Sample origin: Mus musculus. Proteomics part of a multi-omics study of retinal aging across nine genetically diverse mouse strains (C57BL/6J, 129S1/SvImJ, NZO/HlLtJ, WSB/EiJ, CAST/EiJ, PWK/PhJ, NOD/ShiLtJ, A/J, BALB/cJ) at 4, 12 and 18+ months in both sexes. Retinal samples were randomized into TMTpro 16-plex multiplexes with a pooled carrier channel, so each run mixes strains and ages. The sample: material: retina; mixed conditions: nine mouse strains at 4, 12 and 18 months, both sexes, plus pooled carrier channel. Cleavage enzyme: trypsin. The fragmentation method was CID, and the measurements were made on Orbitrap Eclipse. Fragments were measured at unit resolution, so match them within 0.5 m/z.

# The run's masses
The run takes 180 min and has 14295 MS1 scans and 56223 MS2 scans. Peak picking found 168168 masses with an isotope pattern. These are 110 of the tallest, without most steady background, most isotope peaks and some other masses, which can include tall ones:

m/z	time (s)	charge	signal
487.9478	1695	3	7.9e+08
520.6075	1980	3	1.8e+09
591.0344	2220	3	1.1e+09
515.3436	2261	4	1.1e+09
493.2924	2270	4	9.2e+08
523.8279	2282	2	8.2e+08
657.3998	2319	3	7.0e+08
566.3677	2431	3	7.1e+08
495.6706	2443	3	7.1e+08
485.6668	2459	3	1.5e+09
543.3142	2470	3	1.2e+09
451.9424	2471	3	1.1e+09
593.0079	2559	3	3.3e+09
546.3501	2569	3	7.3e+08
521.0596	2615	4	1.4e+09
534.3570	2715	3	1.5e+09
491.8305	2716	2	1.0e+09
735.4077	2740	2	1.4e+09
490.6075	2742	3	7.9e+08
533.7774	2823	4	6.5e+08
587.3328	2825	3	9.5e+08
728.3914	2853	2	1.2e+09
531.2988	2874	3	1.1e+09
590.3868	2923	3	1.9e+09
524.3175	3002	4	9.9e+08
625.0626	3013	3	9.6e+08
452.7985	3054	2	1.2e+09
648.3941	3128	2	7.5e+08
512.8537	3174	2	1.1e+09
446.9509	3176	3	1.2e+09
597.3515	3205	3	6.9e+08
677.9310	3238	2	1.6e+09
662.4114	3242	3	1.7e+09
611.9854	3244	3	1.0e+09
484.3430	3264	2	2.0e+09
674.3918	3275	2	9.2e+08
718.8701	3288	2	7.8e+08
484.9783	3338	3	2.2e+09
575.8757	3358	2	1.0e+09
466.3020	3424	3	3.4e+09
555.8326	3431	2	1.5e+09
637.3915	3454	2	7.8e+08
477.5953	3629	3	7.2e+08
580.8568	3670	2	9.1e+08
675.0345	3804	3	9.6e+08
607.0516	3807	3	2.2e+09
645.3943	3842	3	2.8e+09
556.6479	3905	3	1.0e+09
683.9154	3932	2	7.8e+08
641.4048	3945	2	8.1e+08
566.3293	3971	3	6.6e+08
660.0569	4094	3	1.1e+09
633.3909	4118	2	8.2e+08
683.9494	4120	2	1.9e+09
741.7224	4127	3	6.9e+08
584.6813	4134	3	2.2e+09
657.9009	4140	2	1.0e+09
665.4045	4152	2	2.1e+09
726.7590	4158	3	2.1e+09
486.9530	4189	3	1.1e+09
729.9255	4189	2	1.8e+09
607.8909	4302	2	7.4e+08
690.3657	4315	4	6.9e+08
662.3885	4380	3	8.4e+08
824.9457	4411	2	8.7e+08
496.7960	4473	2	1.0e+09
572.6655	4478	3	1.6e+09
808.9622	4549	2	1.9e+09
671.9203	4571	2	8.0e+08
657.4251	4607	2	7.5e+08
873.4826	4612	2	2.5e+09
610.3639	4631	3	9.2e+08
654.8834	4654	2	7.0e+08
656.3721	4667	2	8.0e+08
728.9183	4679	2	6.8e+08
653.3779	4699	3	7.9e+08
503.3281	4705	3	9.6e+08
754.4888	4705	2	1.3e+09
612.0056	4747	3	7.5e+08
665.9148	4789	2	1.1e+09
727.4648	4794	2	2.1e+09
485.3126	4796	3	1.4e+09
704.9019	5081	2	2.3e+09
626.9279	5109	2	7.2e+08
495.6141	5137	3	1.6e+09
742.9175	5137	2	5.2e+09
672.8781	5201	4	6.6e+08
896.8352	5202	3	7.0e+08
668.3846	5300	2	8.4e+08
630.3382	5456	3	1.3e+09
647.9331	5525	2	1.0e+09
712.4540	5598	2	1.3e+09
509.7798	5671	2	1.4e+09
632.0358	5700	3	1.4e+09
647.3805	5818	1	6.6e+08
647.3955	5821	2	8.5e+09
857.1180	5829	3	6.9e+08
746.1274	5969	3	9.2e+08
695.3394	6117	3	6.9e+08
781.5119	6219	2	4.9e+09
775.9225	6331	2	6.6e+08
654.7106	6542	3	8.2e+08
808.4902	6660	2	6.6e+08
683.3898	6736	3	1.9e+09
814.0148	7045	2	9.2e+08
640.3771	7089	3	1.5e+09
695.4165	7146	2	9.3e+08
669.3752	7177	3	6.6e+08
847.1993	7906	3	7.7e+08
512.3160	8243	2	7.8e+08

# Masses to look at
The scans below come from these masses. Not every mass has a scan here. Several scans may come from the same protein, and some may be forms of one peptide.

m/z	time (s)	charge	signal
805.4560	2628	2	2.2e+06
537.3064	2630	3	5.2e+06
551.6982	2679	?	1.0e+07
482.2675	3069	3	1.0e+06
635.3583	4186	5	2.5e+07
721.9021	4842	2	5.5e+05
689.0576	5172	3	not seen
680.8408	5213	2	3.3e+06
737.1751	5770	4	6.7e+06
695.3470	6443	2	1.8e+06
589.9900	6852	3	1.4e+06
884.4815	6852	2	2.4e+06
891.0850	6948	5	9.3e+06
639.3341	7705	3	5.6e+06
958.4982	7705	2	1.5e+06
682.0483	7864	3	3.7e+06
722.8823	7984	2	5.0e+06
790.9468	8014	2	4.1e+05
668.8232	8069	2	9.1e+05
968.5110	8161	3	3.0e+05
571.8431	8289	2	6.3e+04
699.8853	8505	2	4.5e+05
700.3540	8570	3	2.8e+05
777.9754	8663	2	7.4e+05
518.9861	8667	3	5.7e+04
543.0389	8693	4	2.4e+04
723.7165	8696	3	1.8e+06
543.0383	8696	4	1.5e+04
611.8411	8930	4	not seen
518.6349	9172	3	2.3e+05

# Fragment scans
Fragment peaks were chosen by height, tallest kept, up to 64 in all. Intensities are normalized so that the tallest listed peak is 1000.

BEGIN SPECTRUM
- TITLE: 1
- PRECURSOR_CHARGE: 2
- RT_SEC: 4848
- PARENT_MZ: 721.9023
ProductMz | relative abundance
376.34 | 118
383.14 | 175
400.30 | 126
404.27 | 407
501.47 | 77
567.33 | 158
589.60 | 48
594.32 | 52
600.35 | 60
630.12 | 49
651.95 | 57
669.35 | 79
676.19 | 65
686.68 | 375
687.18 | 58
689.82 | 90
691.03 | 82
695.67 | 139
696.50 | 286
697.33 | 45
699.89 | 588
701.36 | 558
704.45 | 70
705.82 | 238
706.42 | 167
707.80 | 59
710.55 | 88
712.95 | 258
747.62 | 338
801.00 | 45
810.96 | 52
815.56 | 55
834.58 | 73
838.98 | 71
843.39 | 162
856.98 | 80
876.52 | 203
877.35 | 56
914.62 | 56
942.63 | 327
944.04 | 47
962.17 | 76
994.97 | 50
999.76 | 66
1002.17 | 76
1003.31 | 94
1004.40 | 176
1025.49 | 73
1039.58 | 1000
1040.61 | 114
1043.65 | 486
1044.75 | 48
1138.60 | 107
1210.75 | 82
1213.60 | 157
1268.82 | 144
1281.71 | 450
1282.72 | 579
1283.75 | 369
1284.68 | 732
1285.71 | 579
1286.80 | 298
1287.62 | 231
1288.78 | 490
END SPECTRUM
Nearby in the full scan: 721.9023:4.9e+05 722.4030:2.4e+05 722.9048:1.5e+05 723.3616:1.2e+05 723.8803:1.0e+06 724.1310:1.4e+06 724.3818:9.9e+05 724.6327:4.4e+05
Match: (tmtpro)-VYEFVTPGAR [confident]
Peaks accounted for:
a1: 376.34
y4-NH3: 383.14
y4: 400.30
b1: 404.27
y5: 501.47
b2: 567.33
y6: 600.35
b3: 696.50
b3 13C: 697.33
prec-H2O^2: 712.95
y7: 747.62
a4: 815.56
b4: 843.39
y8: 876.52
y8 13C: 877.35
a5: 914.62
b5: 942.63
b6-H2O: 1025.49
y9: 1039.58
y9 13C: 1040.61
b6: 1043.65
b6 13C: 1044.75
b9: 1268.82

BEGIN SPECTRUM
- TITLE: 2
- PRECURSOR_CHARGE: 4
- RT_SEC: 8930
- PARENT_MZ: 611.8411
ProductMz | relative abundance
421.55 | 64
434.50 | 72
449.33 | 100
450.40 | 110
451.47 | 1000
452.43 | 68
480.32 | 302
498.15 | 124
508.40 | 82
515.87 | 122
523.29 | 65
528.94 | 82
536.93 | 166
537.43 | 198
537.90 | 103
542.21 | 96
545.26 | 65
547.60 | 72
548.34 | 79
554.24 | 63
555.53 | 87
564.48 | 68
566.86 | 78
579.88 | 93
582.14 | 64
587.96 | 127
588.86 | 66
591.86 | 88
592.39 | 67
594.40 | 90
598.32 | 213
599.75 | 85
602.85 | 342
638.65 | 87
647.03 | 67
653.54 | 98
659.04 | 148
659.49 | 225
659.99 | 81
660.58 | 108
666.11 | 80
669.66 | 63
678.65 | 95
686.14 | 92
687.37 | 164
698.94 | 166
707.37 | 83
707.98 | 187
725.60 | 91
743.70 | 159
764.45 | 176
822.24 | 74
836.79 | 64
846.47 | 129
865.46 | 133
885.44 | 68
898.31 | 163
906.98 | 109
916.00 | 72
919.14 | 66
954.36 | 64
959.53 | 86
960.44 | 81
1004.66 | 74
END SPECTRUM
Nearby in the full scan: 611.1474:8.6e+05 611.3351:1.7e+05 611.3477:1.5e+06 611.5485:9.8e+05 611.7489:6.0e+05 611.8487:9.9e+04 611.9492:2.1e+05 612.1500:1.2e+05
Match: (tmtpro)-EPAEDILQTLLDSTYK(tmtpro) [probable]
Peaks accounted for:
y1: 451.47
y1 13C: 452.43
b6^2: 480.32
y9^2: 687.37
b10^2: 707.98
y10^2: 743.70
b11^2: 764.45
b12^2: 822.24
b5: 846.47
b6: 959.53

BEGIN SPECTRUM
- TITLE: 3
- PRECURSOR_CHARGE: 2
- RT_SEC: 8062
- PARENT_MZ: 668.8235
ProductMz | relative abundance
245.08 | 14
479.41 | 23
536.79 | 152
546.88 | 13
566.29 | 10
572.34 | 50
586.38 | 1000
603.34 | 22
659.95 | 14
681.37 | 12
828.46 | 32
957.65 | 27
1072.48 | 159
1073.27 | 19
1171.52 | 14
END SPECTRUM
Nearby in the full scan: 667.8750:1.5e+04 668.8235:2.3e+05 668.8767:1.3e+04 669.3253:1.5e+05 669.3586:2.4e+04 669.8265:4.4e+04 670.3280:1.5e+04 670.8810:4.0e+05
Match: (tmtpro)-NFDFEDVF [probable]
Peaks accounted for:
b6^2: 536.79
b2: 566.29
b3: 681.37
b4: 828.46
b5: 957.65
b6: 1072.48
b7: 1171.52

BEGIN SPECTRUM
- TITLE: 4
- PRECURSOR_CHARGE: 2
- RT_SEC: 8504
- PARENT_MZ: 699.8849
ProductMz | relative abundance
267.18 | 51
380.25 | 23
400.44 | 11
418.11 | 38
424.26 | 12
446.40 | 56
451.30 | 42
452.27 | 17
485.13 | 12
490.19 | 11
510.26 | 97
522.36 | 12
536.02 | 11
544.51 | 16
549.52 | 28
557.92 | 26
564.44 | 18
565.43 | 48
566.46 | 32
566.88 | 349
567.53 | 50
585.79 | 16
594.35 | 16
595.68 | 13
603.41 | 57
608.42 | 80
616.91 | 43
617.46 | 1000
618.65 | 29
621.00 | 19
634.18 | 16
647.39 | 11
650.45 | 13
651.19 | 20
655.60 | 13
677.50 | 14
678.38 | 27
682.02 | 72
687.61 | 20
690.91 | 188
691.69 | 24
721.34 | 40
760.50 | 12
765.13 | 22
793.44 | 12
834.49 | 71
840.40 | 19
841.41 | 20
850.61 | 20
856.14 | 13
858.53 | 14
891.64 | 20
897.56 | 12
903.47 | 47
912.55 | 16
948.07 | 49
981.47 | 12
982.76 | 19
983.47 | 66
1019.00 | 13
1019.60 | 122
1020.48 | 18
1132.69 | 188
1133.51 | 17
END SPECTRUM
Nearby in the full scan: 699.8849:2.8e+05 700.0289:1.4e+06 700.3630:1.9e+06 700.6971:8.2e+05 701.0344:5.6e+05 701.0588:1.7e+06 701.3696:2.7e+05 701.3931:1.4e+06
Match: (tmtpro)-LMGDLGQLTF [confident]
Peaks accounted for:
y2: 267.18
y3: 380.25
b2: 549.52
y5: 565.43
y6: 678.38
prec-H2O^2: 690.91
b4: 721.34
b5: 834.49
b6: 891.64
b7: 1019.60
b7 13C: 1020.48
b8: 1132.69
b8 13C: 1133.51

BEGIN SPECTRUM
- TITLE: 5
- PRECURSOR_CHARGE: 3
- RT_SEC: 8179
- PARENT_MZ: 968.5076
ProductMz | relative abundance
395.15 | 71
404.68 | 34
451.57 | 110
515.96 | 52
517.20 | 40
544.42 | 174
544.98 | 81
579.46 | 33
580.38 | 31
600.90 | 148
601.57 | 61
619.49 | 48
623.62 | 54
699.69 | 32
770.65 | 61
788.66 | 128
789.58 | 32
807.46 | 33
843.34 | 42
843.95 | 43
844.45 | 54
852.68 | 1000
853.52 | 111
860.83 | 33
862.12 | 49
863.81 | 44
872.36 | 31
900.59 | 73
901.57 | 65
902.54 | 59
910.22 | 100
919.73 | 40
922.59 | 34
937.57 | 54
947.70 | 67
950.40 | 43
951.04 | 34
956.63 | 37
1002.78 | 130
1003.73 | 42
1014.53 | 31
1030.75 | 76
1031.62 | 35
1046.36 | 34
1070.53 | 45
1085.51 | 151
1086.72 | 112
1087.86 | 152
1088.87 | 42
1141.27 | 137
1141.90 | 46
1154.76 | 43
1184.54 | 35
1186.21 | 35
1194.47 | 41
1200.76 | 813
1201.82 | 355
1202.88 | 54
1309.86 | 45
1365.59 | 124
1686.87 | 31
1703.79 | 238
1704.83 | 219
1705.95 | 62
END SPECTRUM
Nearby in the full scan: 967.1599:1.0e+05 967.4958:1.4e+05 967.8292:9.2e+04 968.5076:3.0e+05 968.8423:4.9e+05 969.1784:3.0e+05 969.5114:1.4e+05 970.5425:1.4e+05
Match: (tmtpro)-VLLSAIEGIPGSDYVNANYIDGYR [confident]
Peaks accounted for:
y3: 395.15
b6^2: 451.57
b8^2: 544.42
b9^2: 600.90
b5: 788.66
b5 13C: 789.58
y15^2: 852.68
b15^2: 910.22
y17^2: 937.57
b17^2: 1002.78
b7: 1030.75
b7 13C: 1031.62
y9: 1085.51
b8: 1087.86
b8 13C: 1088.87
b19^2: 1141.27
y10: 1184.54
b9: 1200.76
b9 13C: 1201.82
b23^2: 1365.59
y15: 1703.79
y15 13C: 1704.83

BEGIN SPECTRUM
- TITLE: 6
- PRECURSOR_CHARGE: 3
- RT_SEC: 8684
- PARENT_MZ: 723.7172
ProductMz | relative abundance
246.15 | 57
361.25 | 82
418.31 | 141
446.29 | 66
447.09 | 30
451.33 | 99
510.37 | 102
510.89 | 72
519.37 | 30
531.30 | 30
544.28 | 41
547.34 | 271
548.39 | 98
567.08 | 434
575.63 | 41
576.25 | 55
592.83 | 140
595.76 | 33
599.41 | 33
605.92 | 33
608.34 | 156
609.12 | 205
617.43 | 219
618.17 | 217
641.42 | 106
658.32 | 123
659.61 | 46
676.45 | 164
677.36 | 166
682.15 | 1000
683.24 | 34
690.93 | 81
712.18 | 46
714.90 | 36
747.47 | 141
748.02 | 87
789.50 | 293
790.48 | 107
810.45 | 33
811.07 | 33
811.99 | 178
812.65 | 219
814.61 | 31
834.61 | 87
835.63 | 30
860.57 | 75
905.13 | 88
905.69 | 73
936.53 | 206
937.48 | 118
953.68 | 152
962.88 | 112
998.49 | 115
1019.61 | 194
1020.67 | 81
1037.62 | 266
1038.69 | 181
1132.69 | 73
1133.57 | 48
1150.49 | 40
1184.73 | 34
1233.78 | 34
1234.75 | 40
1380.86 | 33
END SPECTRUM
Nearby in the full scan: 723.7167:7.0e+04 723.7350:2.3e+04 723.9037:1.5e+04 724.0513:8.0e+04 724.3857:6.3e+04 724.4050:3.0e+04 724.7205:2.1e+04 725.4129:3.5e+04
Compared with scan 4, this peptide measures about 770.37 Da heavier. Shared peaks include that scan's b5, b7 and b8. Shifted by that mass: that scan's y2 to 1037.62 (y8 here).
Match: (tmtpro)-LMGDLGQLTFLEWDAR [confident]
Peaks accounted for:
y2: 246.15
y3: 361.25
b1: 418.31
y8-H2O^2 or b7^2: 510.37
y8^2: 519.37
b2-H2O: 531.30
y4: 547.34
y4 13C: 548.39
b8^2: 567.08
b9-H2O^2: 608.34
b9^2: 617.43
y5-H2O: 658.32
y5: 676.45
b10-H2O^2: 682.15
b10^2: 690.93
b11^2: 747.47
y6: 789.50
y6 13C: 790.48
y14^2: 811.07
b12^2: 811.99
b5: 834.61
b5 13C: 835.63
b13^2: 905.13
y7: 936.53
y7 13C: 937.48
b14-H2O^2: 953.68
b14^2: 962.88
b15^2: 998.49
b7: 1019.61
b7 13C: 1020.67
y8: 1037.62
y8 13C: 1038.69
b8: 1132.69
b8 13C: 1133.57
b9: 1233.78
b10: 1380.86

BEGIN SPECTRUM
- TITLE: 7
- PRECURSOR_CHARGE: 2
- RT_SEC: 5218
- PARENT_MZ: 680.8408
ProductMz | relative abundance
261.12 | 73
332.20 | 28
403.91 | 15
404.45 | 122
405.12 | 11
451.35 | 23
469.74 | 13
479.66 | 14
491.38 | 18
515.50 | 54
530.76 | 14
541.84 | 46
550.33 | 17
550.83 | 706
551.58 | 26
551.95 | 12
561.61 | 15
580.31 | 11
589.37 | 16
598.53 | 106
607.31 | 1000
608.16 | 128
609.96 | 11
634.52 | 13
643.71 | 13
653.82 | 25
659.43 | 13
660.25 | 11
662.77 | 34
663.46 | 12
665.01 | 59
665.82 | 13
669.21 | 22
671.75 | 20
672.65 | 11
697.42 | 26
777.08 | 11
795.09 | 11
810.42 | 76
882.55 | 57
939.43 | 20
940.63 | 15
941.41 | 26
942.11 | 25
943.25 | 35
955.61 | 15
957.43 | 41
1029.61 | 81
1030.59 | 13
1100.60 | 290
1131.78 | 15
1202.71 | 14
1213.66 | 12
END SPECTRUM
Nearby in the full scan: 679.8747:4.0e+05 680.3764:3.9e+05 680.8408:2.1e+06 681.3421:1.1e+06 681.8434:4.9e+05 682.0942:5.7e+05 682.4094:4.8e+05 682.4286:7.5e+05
Match: (tmtpro)-VSSGSC(cam)FALE [confident]
Peaks accounted for:
y2: 261.12
y3: 332.20
b1: 404.45
a4: 607.31
b6: 882.55
y9: 957.43
b7: 1029.61
b7 13C: 1030.59
b8: 1100.60

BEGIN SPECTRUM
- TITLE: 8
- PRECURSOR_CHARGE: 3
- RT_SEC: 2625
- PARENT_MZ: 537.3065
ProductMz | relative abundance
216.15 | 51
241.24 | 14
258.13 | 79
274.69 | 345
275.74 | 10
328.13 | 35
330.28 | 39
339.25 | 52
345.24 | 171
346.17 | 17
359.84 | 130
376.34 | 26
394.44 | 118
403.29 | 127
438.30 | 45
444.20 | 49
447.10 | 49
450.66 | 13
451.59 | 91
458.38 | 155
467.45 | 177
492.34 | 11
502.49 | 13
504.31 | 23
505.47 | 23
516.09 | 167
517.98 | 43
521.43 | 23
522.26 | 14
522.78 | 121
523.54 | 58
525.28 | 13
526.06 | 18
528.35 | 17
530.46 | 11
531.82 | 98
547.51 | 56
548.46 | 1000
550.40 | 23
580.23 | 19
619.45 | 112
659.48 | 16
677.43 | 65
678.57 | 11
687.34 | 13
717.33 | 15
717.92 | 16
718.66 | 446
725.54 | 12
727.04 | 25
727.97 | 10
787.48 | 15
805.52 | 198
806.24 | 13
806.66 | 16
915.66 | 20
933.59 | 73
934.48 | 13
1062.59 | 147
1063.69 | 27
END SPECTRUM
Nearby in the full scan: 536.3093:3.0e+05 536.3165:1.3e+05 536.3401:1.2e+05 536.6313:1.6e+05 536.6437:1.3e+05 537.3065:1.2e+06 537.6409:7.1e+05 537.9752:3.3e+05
Match: (tmtpro)-AAGDVSQEPK(tmtpro) [confident]
Peaks accounted for:
y2^2: 274.69
y3^2: 339.25
b5^2: 359.84
b1: 376.34
b6-H2O^2: 394.44
b6^2 or y4^2: 403.29
y5^2: 447.10
y1: 451.59
b7-H2O^2: 458.38
b7^2: 467.45
b3: 504.31
b8-H2O^2: 522.78
y2: 548.46
b4: 619.45
y3: 677.43
y3 13C: 678.57
b5: 718.66
y4 or b6: 805.52
b7-H2O: 915.66
b7: 933.59
b7 13C: 934.48
b8: 1062.59
b8 13C: 1063.69

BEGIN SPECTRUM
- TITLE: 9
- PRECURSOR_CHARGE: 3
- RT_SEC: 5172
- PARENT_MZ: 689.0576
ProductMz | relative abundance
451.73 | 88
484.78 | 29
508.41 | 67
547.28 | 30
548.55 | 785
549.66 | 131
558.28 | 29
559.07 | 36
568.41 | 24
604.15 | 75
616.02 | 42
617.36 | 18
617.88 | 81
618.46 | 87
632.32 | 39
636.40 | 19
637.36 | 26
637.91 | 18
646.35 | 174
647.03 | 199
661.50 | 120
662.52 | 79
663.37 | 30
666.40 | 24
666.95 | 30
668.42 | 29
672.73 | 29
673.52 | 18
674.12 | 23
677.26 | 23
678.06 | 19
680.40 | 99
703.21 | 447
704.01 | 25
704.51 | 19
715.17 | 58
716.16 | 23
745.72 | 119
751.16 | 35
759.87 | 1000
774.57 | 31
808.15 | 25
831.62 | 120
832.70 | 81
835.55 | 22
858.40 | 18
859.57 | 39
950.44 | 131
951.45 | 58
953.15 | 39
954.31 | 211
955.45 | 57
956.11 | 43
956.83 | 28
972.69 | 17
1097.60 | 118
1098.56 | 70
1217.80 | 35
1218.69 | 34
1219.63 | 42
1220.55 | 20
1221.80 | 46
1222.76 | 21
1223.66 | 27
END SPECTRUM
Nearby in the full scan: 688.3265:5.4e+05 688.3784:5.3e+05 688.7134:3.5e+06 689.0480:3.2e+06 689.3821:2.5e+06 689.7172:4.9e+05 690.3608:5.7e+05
Match: (tmtpro)-SSNIEDFHGLLPK(tmtpro) [confident]
Peaks accounted for:
y2: 548.55
y2 13C: 549.66
y8^2: 616.02
b8^2: 617.88
b9^2: 646.35
y3: 661.50
y9^2: 680.40
b10^2: 703.21
b11^2: 759.87
y4: 774.57
b12^2: 808.15
y5: 831.62
y5 13C: 832.70
b5: 835.55
b6: 950.44
b6 13C: 951.45
b7: 1097.60
b7 13C: 1098.56

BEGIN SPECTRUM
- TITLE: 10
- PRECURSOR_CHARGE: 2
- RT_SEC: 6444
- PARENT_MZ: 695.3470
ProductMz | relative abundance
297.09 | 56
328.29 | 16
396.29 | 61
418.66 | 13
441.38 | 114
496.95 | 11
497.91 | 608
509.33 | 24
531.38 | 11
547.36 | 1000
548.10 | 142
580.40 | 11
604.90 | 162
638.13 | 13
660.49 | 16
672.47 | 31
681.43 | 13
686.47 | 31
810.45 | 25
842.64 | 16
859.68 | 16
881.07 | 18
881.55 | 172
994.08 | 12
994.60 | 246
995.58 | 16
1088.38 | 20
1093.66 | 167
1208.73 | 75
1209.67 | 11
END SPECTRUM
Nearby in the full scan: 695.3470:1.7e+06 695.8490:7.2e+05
Match: (tmtpro)-NFDEALVDY [confident]
Peaks accounted for:
y2: 297.09
y3: 396.29
y4: 509.33
b3: 681.43
prec-H2O^2: 686.47
b4: 810.45
b5: 881.55
b6: 994.60
b6 13C: 995.58
b7: 1093.66
b8: 1208.73
b8 13C: 1209.67

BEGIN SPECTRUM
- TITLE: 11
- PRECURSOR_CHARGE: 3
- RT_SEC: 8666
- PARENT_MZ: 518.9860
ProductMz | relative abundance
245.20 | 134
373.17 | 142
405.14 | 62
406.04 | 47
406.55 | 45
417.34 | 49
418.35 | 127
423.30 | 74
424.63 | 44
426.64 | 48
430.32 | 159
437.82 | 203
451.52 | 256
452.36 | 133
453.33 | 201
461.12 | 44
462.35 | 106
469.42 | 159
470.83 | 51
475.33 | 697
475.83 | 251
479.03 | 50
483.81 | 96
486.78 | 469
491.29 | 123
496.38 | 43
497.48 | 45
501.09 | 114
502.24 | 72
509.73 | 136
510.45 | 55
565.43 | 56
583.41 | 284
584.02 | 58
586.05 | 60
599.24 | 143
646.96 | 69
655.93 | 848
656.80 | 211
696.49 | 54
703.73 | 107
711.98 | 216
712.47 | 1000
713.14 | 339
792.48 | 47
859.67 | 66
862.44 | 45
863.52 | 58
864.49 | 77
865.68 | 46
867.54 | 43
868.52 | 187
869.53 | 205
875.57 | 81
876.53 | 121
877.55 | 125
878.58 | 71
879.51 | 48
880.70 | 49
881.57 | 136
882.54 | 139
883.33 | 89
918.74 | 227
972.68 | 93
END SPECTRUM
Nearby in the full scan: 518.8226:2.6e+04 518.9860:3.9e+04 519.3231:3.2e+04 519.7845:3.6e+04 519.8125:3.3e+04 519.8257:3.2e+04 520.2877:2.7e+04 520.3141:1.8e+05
Match: (tmtpro)-ITPENLPQILL [probable]
Peaks accounted for:
y2: 245.20
b1: 418.35
b5^2: 430.32
y4-NH3: 469.42
b6^2: 486.78
a2: 491.29
y5: 583.41
b8^2: 599.24
b9^2: 655.93
y6: 696.49
b10-H2O^2: 703.73
b10^2: 712.47
b5: 859.67
b6: 972.68

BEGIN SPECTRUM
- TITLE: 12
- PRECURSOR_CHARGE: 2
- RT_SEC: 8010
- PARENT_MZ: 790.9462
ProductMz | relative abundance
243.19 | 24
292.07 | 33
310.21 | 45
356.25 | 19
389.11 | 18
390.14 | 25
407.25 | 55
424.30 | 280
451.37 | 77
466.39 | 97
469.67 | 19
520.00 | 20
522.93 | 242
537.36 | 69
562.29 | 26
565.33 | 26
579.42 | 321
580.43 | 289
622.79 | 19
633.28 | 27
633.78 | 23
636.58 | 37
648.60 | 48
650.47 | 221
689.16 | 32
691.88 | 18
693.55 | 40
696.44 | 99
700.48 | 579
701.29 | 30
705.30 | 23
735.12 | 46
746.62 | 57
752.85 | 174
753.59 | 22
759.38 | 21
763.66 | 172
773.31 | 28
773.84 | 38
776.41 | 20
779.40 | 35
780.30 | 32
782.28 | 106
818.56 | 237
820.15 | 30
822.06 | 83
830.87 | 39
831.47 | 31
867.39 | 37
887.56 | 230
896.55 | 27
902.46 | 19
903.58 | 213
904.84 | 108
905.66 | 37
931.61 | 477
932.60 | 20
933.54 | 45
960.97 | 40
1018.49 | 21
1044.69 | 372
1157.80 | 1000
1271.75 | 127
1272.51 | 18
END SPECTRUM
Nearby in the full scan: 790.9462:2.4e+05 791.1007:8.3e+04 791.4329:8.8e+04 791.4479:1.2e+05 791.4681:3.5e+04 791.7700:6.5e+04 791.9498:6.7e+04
Match: (tmtpro)-DDIGIILINQY [confident]
Peaks accounted for:
y2: 310.21
y3-NH3: 407.25
y3: 424.30
y4: 537.36
y5: 650.47
y6: 763.66
prec-H2O^2: 782.28
b5: 818.56
a6: 903.58
b6: 931.61
b6 13C: 932.60
y8: 933.54
b7: 1044.69
b8: 1157.80
b9: 1271.75

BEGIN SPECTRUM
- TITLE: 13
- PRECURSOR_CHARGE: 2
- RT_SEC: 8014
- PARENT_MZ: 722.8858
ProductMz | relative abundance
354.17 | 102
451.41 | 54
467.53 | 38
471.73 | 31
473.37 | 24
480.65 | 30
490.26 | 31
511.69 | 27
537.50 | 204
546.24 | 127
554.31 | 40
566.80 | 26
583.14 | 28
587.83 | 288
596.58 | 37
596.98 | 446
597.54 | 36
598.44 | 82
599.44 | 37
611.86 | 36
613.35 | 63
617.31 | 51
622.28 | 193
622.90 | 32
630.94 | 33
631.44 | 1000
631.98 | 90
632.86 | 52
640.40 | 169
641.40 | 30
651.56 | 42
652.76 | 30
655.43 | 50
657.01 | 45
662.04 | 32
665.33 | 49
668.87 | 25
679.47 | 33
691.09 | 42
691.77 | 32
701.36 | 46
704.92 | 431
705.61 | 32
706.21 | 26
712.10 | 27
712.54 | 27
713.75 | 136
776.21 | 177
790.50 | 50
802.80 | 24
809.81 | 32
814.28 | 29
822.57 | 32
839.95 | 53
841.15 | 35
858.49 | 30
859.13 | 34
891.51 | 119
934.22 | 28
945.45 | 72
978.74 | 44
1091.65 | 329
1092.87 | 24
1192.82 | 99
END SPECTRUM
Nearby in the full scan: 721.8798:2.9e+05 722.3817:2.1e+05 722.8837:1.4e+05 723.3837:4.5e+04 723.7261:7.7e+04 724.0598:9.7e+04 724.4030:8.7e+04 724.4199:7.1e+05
Match: (tmtpro)-GIEWTSLTSF [probable]
Peaks accounted for:
y3: 354.17
y5: 554.31
y6: 655.43
prec-H2O^2: 713.75
b4: 790.50
b5: 891.51
b7: 1091.65
b8: 1192.82

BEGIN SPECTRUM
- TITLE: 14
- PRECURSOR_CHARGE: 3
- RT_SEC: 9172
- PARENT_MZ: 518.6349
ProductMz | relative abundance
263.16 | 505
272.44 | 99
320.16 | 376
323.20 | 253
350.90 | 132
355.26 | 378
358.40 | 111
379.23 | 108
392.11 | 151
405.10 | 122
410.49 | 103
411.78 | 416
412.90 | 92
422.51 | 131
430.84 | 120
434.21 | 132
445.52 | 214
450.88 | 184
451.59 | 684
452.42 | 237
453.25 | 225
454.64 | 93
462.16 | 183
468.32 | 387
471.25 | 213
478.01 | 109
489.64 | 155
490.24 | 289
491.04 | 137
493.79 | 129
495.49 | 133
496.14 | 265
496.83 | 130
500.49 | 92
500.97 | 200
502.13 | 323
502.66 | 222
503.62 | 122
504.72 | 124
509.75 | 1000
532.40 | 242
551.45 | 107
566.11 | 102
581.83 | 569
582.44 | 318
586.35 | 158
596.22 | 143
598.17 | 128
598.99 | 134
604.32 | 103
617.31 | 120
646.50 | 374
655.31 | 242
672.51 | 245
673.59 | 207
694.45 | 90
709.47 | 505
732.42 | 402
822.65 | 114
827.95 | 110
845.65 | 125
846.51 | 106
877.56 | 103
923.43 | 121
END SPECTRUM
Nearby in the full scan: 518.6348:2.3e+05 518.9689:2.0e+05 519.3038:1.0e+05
Match: (tmtpro)-YQLLQLVEPF [confident]
Peaks accounted for:
y2: 263.16
y3: 392.11
b1: 468.32
b6^2: 532.40
b7^2: 581.83
y5: 604.32
b8^2: 646.50
b3: 709.47
y6: 732.42
b4: 822.65
y7: 845.65

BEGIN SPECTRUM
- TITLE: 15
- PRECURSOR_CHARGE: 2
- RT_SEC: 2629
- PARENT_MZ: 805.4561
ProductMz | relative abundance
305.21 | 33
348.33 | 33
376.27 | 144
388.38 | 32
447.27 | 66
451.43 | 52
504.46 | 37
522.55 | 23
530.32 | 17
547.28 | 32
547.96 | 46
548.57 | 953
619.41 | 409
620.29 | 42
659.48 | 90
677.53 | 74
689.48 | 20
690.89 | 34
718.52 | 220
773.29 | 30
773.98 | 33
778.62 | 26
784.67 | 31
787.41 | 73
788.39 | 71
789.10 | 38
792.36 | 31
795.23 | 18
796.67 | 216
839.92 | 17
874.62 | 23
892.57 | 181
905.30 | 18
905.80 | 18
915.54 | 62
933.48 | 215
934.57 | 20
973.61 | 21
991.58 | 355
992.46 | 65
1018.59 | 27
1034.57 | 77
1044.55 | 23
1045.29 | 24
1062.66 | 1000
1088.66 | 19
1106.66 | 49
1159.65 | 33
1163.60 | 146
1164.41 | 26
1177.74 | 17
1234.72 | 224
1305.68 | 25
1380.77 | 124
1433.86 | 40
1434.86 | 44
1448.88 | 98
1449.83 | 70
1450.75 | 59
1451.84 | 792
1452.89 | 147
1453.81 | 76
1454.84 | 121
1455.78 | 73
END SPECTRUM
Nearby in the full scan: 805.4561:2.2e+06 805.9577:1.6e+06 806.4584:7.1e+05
The same neutral mass as scan 8, in a different charge state and at about the same time. The peaks in common include that scan's b3, b4, b5, b7, b8, y1, y2 and y3.
Match: (tmtpro)-AAGDVSQEPK(tmtpro) [confident]
Peaks accounted for:
a1: 348.33
b1: 376.27
b2: 447.27
y1: 451.43
b3: 504.46
y2: 548.57
b4: 619.41
b4 13C: 620.29
y3-H2O: 659.48
y3: 677.53
b5: 718.52
prec-H2O^2: 796.67
y5-H2O: 874.62
y5: 892.57
b7-H2O: 915.54
b7: 933.48
b7 13C: 934.57
y6-H2O: 973.61
y6: 991.58
y6 13C: 992.46
a8: 1034.57
b8-H2O: 1044.55
b8: 1062.66
y7-H2O: 1088.66
y7: 1106.66
b9: 1159.65
y8: 1163.60
y8 13C: 1164.41
y9: 1234.72

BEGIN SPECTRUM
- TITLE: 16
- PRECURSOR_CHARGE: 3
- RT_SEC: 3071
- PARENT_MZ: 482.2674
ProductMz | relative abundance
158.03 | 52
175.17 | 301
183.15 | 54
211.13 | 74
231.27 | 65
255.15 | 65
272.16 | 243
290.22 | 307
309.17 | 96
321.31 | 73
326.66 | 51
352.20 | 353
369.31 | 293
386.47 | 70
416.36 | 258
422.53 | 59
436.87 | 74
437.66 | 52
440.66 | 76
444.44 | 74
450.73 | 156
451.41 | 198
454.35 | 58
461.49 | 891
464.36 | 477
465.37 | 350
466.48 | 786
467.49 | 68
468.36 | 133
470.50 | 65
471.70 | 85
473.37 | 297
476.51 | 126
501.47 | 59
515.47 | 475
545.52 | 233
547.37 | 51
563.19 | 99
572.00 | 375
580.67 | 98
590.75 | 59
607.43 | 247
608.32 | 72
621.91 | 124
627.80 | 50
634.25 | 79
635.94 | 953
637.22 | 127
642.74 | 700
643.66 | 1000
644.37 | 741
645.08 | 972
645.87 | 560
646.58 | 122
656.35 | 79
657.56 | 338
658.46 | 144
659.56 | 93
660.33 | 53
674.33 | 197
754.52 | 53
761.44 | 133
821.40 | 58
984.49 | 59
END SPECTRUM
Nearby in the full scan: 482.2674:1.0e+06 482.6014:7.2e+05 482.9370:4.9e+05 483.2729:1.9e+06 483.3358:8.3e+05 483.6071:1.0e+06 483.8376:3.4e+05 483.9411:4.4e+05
Match: (tmtpro)-RYFEEIQR [confident]
Peaks accounted for:
y1: 175.17
b1^2: 231.27
b3^2: 386.47
y3: 416.36
b4^2: 450.73
b1: 461.49
prec-H2O^3: 476.51
b5^2: 515.47
y4: 545.52
b6-H2O^2: 563.19
b6^2: 572.00
b2-NH3: 607.43
b2-NH3 13C: 608.32
b7^2: 635.94
y5: 674.33
b3-NH3: 754.52
y6: 821.40
y7: 984.49

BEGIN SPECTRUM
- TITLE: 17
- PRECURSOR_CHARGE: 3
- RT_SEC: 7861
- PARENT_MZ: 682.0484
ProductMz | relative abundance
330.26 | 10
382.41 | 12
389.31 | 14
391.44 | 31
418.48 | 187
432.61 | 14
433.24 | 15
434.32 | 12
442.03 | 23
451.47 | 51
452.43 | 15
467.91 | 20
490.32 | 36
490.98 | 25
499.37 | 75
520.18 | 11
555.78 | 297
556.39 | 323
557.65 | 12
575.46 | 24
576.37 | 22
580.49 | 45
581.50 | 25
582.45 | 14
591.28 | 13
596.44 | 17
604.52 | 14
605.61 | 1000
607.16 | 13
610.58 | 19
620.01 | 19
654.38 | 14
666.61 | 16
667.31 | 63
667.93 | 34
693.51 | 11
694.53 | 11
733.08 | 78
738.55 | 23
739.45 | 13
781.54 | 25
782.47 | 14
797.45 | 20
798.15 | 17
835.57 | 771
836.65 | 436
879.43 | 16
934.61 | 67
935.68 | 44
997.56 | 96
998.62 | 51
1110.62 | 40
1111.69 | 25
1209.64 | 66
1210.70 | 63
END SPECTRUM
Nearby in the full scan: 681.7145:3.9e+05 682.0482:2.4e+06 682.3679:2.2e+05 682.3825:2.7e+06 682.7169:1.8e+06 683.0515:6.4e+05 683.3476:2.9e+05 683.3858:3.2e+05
Match: (tmtpro)-EFSITDLVPYSVTLR [confident]
Peaks accounted for:
y7^2: 418.48
y8^2: 467.91
b7^2: 555.78
y5: 575.46
b8^2: 605.61
y6: 738.55
y6 13C: 739.45
b4: 781.54
b4 13C: 782.47
y7: 835.57
y7 13C: 836.65
y8: 934.61
b6: 997.56
b6 13C: 998.62
b7: 1110.62
b7 13C: 1111.69
b8: 1209.64
b8 13C: 1210.70

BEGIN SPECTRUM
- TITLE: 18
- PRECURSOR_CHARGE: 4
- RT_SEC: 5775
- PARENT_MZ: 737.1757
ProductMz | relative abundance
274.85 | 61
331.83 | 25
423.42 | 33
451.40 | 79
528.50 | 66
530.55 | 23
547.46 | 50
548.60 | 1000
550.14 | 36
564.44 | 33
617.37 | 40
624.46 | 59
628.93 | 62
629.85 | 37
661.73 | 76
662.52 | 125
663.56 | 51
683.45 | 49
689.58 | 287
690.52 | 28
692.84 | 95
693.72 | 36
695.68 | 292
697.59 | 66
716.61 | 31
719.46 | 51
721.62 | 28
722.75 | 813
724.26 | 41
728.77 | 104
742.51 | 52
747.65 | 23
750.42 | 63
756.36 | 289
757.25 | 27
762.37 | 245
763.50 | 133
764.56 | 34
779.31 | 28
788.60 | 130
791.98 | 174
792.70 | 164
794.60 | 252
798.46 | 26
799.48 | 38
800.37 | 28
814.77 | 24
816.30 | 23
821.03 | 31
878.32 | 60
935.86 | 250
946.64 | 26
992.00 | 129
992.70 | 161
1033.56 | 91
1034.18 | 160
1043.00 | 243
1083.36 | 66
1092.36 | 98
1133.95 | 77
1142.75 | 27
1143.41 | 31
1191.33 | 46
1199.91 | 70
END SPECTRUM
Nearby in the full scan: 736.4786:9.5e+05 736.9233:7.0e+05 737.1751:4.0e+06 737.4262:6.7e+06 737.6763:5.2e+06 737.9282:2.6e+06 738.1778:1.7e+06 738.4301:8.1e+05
Match: (tmtpro)-ELNTVTEVDK(tmtpro)TDLESLVK(tmtpro) [confident]
Peaks accounted for:
y1: 451.40
b2: 547.46
y12^3: 662.52
y4: 750.42
b4: 762.37
b4 13C: 763.50
y9^2: 821.03
y6: 992.70
b13^2 or y13-H2O^2: 1034.18
y13^2: 1043.00
y15^2: 1143.41

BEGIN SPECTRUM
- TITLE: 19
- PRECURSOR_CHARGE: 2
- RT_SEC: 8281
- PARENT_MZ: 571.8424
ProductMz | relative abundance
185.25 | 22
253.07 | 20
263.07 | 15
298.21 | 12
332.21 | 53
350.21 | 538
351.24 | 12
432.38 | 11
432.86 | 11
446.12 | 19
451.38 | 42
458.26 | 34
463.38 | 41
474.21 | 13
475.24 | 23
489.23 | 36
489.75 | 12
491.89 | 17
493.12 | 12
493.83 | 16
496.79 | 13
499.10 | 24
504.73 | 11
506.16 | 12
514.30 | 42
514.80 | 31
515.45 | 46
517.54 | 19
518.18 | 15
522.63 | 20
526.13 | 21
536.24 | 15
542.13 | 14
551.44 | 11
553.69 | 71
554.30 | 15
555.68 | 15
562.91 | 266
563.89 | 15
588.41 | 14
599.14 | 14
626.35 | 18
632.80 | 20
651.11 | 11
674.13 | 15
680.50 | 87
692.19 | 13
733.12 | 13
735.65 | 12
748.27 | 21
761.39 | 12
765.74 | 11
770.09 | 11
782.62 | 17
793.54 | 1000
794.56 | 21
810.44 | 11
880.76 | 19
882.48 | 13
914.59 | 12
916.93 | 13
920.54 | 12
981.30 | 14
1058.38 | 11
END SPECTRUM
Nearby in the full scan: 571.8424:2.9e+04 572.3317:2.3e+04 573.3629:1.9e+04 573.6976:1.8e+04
Match: (tmtpro)-VLYLPSF [probable]
Peaks accounted for:
y2: 253.07
y3-H2O: 332.21
y3: 350.21
y3 13C: 351.24
y4: 463.38
a2: 489.23
prec-H2O^2: 562.91
b3: 680.50
b4: 793.54
b4 13C: 794.56

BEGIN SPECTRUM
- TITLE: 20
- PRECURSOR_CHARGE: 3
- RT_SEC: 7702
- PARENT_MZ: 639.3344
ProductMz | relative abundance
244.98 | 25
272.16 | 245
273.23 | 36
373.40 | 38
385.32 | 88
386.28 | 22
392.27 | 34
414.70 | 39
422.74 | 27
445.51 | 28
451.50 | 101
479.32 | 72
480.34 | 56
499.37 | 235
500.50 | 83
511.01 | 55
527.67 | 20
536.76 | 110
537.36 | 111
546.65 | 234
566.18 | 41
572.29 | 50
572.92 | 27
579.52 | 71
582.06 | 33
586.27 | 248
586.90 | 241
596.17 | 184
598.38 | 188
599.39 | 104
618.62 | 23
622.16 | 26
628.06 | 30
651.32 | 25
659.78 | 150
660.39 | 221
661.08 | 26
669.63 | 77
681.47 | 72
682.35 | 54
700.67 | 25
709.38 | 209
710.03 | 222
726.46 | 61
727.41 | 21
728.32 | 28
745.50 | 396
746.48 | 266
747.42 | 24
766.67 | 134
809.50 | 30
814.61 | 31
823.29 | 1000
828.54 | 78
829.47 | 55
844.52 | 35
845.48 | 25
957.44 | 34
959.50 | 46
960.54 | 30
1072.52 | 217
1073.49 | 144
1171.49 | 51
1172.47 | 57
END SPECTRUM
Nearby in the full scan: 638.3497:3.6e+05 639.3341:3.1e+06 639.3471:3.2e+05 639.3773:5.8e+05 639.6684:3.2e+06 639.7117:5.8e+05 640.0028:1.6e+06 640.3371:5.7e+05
Compared with scan 3, the neutral mass is about 579.35 Da heavier. Shared peaks include that scan's b3, b4, b5, b6 and b6^2.
Match: (tmtpro)-NFDFEDVFVNIPR [confident]
Peaks accounted for:
y2: 272.16
y6^2: 373.40
y3: 385.32
y3 13C: 386.28
y7^2: 422.74
y4: 499.37
y4 13C: 500.50
b6^2: 536.76
b7^2: 586.27
y5: 598.38
y10^2: 618.62
b8^2: 659.78
b3: 681.47
b9^2: 709.38
y6: 745.50
b10^2: 766.67
b11^2: 823.29
b4: 828.54
y7: 844.52
b5: 957.44
y8: 959.50
y8 13C: 960.54
b6: 1072.52
b6 13C: 1073.49

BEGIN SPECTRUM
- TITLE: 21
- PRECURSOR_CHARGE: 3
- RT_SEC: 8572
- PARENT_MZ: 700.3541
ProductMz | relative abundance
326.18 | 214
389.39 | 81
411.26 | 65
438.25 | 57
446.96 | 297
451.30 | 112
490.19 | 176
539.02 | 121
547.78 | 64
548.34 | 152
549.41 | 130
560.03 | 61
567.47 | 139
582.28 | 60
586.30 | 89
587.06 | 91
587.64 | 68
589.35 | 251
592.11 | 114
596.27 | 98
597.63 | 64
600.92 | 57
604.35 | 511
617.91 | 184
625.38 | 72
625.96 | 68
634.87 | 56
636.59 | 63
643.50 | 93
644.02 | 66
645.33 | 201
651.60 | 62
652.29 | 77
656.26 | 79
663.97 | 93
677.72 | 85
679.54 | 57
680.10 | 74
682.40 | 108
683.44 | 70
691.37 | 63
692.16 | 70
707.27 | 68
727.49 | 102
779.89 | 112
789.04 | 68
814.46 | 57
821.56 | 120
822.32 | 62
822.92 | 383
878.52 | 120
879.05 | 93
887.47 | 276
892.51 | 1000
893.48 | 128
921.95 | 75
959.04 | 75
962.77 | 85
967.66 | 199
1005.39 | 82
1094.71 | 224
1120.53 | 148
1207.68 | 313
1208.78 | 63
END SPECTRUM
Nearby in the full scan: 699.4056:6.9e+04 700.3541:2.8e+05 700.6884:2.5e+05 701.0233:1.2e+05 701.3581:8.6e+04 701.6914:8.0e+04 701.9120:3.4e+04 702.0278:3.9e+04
Match: (tmtpro)-LMSANASDLPLNIEC(cam)F [confident]
Peaks accounted for:
y2: 326.18
b6^2: 446.96
b8-H2O^2: 539.02
b8^2: 547.78
b9^2: 604.35
b3: 636.59
b10-H2O^2: 644.02
y5: 682.40
b5: 821.56
b13^2: 822.92
b14-H2O^2: 878.52
b14^2: 887.47
y7 or b6: 892.51
b15^2: 967.66
b8: 1094.71
y9: 1120.53
y10 or b9: 1207.68

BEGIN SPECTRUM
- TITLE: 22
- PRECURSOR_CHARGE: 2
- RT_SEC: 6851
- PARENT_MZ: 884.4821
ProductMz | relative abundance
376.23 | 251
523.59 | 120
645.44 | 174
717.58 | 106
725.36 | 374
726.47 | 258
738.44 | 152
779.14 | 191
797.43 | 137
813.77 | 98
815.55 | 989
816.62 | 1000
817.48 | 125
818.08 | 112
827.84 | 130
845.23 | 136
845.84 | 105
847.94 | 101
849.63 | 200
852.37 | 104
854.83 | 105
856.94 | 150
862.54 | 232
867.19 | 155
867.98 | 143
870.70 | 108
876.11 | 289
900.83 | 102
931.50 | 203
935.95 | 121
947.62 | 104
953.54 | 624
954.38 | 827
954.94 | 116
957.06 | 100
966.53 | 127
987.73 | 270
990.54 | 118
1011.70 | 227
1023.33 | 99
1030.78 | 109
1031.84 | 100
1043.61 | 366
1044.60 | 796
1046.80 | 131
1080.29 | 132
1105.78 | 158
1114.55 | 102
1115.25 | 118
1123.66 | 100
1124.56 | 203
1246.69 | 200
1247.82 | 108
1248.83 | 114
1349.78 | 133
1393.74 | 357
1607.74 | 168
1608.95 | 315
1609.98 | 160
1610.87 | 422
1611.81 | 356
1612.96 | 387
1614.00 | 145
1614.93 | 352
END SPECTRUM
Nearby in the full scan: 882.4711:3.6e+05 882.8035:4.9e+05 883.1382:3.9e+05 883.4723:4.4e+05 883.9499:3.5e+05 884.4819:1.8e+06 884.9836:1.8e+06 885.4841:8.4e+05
Match: (tmtpro)-AFSDLDGIGSVLGGR [probable]
Peaks accounted for:
b1: 376.23
y7: 645.44
b4: 725.36
y9: 815.55
b6: 953.54
y11: 1043.61
b8: 1123.66

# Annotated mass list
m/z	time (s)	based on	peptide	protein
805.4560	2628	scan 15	(tmtpro)-AAGDVSQEPK(tmtpro)	Hmgn5
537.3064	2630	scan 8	(tmtpro)-AAGDVSQEPK(tmtpro)	Hmgn5
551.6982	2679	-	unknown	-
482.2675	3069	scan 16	(tmtpro)-RYFEEIQR	Ncoa5
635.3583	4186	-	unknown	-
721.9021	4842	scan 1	(tmtpro)-VYEFVTPGAR	Irf3
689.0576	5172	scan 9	(tmtpro)-SSNIEDFHGLLPK(tmtpro)	Matr3
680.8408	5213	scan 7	(tmtpro)-VSSGSC(cam)FALE	Mtch1
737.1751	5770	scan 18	(tmtpro)-ELNTVTEVDK(tmtpro)TDLESLVK(tmtpro)	Prom1
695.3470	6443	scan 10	(tmtpro)-NFDEALVDY	Hspa4l
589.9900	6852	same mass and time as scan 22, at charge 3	(tmtpro)-AFSDLDGIGSVLGGR	Prom1
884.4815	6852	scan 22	(tmtpro)-AFSDLDGIGSVLGGR	Prom1
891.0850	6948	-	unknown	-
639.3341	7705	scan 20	(tmtpro)-NFDFEDVFVNIPR	Ndufa9
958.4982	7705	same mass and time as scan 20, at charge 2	(tmtpro)-NFDFEDVFVNIPR	Ndufa9
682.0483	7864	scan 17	(tmtpro)-EFSITDLVPYSVTLR	Hspa4l
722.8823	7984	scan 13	(tmtpro)-GIEWTSLTSF	Wdr11
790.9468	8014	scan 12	(tmtpro)-DDIGIILINQY	Atp6v1f
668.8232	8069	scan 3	(tmtpro)-NFDFEDVF	Ndufa9
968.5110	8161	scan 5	(tmtpro)-VLLSAIEGIPGSDYVNANYIDGYR	Ptprd
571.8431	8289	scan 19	(tmtpro)-VLYLPSF	Mtch1
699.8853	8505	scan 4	(tmtpro)-LMGDLGQLTF	Ndufa9
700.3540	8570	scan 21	(tmtpro)-LMSANASDLPLNIEC(cam)F	Hspa4l
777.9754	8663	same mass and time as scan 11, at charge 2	(tmtpro)-ITPENLPQILL	Matr3
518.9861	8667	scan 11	(tmtpro)-ITPENLPQILL	Matr3
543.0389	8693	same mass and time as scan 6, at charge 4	(tmtpro)-LMGDLGQLTFLEWDAR	Ndufa9
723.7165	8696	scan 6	(tmtpro)-LMGDLGQLTFLEWDAR	Ndufa9
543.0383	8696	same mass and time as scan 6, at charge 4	(tmtpro)-LMGDLGQLTFLEWDAR	Ndufa9
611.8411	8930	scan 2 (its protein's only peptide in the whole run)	(tmtpro)-EPAEDILQTLLDSTYK(tmtpro)	Cyp51a1 (rests on one peptide)
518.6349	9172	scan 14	(tmtpro)-YQLLQLVEPF	Matr3

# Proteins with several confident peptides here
- Scans 3, 4, 6 and 20: 4 peptides of NADH dehydrogenase [ubiquinone] 1 alpha subcomplex subunit 9, mitochondrial (Ndufa9, Q9DC69). These scans cover residues 96-111 and 138-150 of its 377 residues.
- Scans 7 and 19: 2 peptides of Mitochondrial carrier homolog 1 (Mtch1, Q791T5). These scans cover residues 126-132 and 380-389 of its 389 residues.
- Scans 9, 11 and 14: 3 peptides of Matrin-3 (Matr3, Q8K310). These scans cover residues 133-143, 275-287 and 413-422 of its 846 residues.
- Scans 10, 17 and 21: 3 peptides of Heat shock 70 kDa protein 4L (Hspa4l, P48722). These scans cover residues 235-243, 276-291 and 391-405 of its 838 residues.
- Scans 18 and 22: 2 peptides of Prominin-1 (Prom1, O54990). These scans cover residues 227-241 and 342-359 of its 867 residues.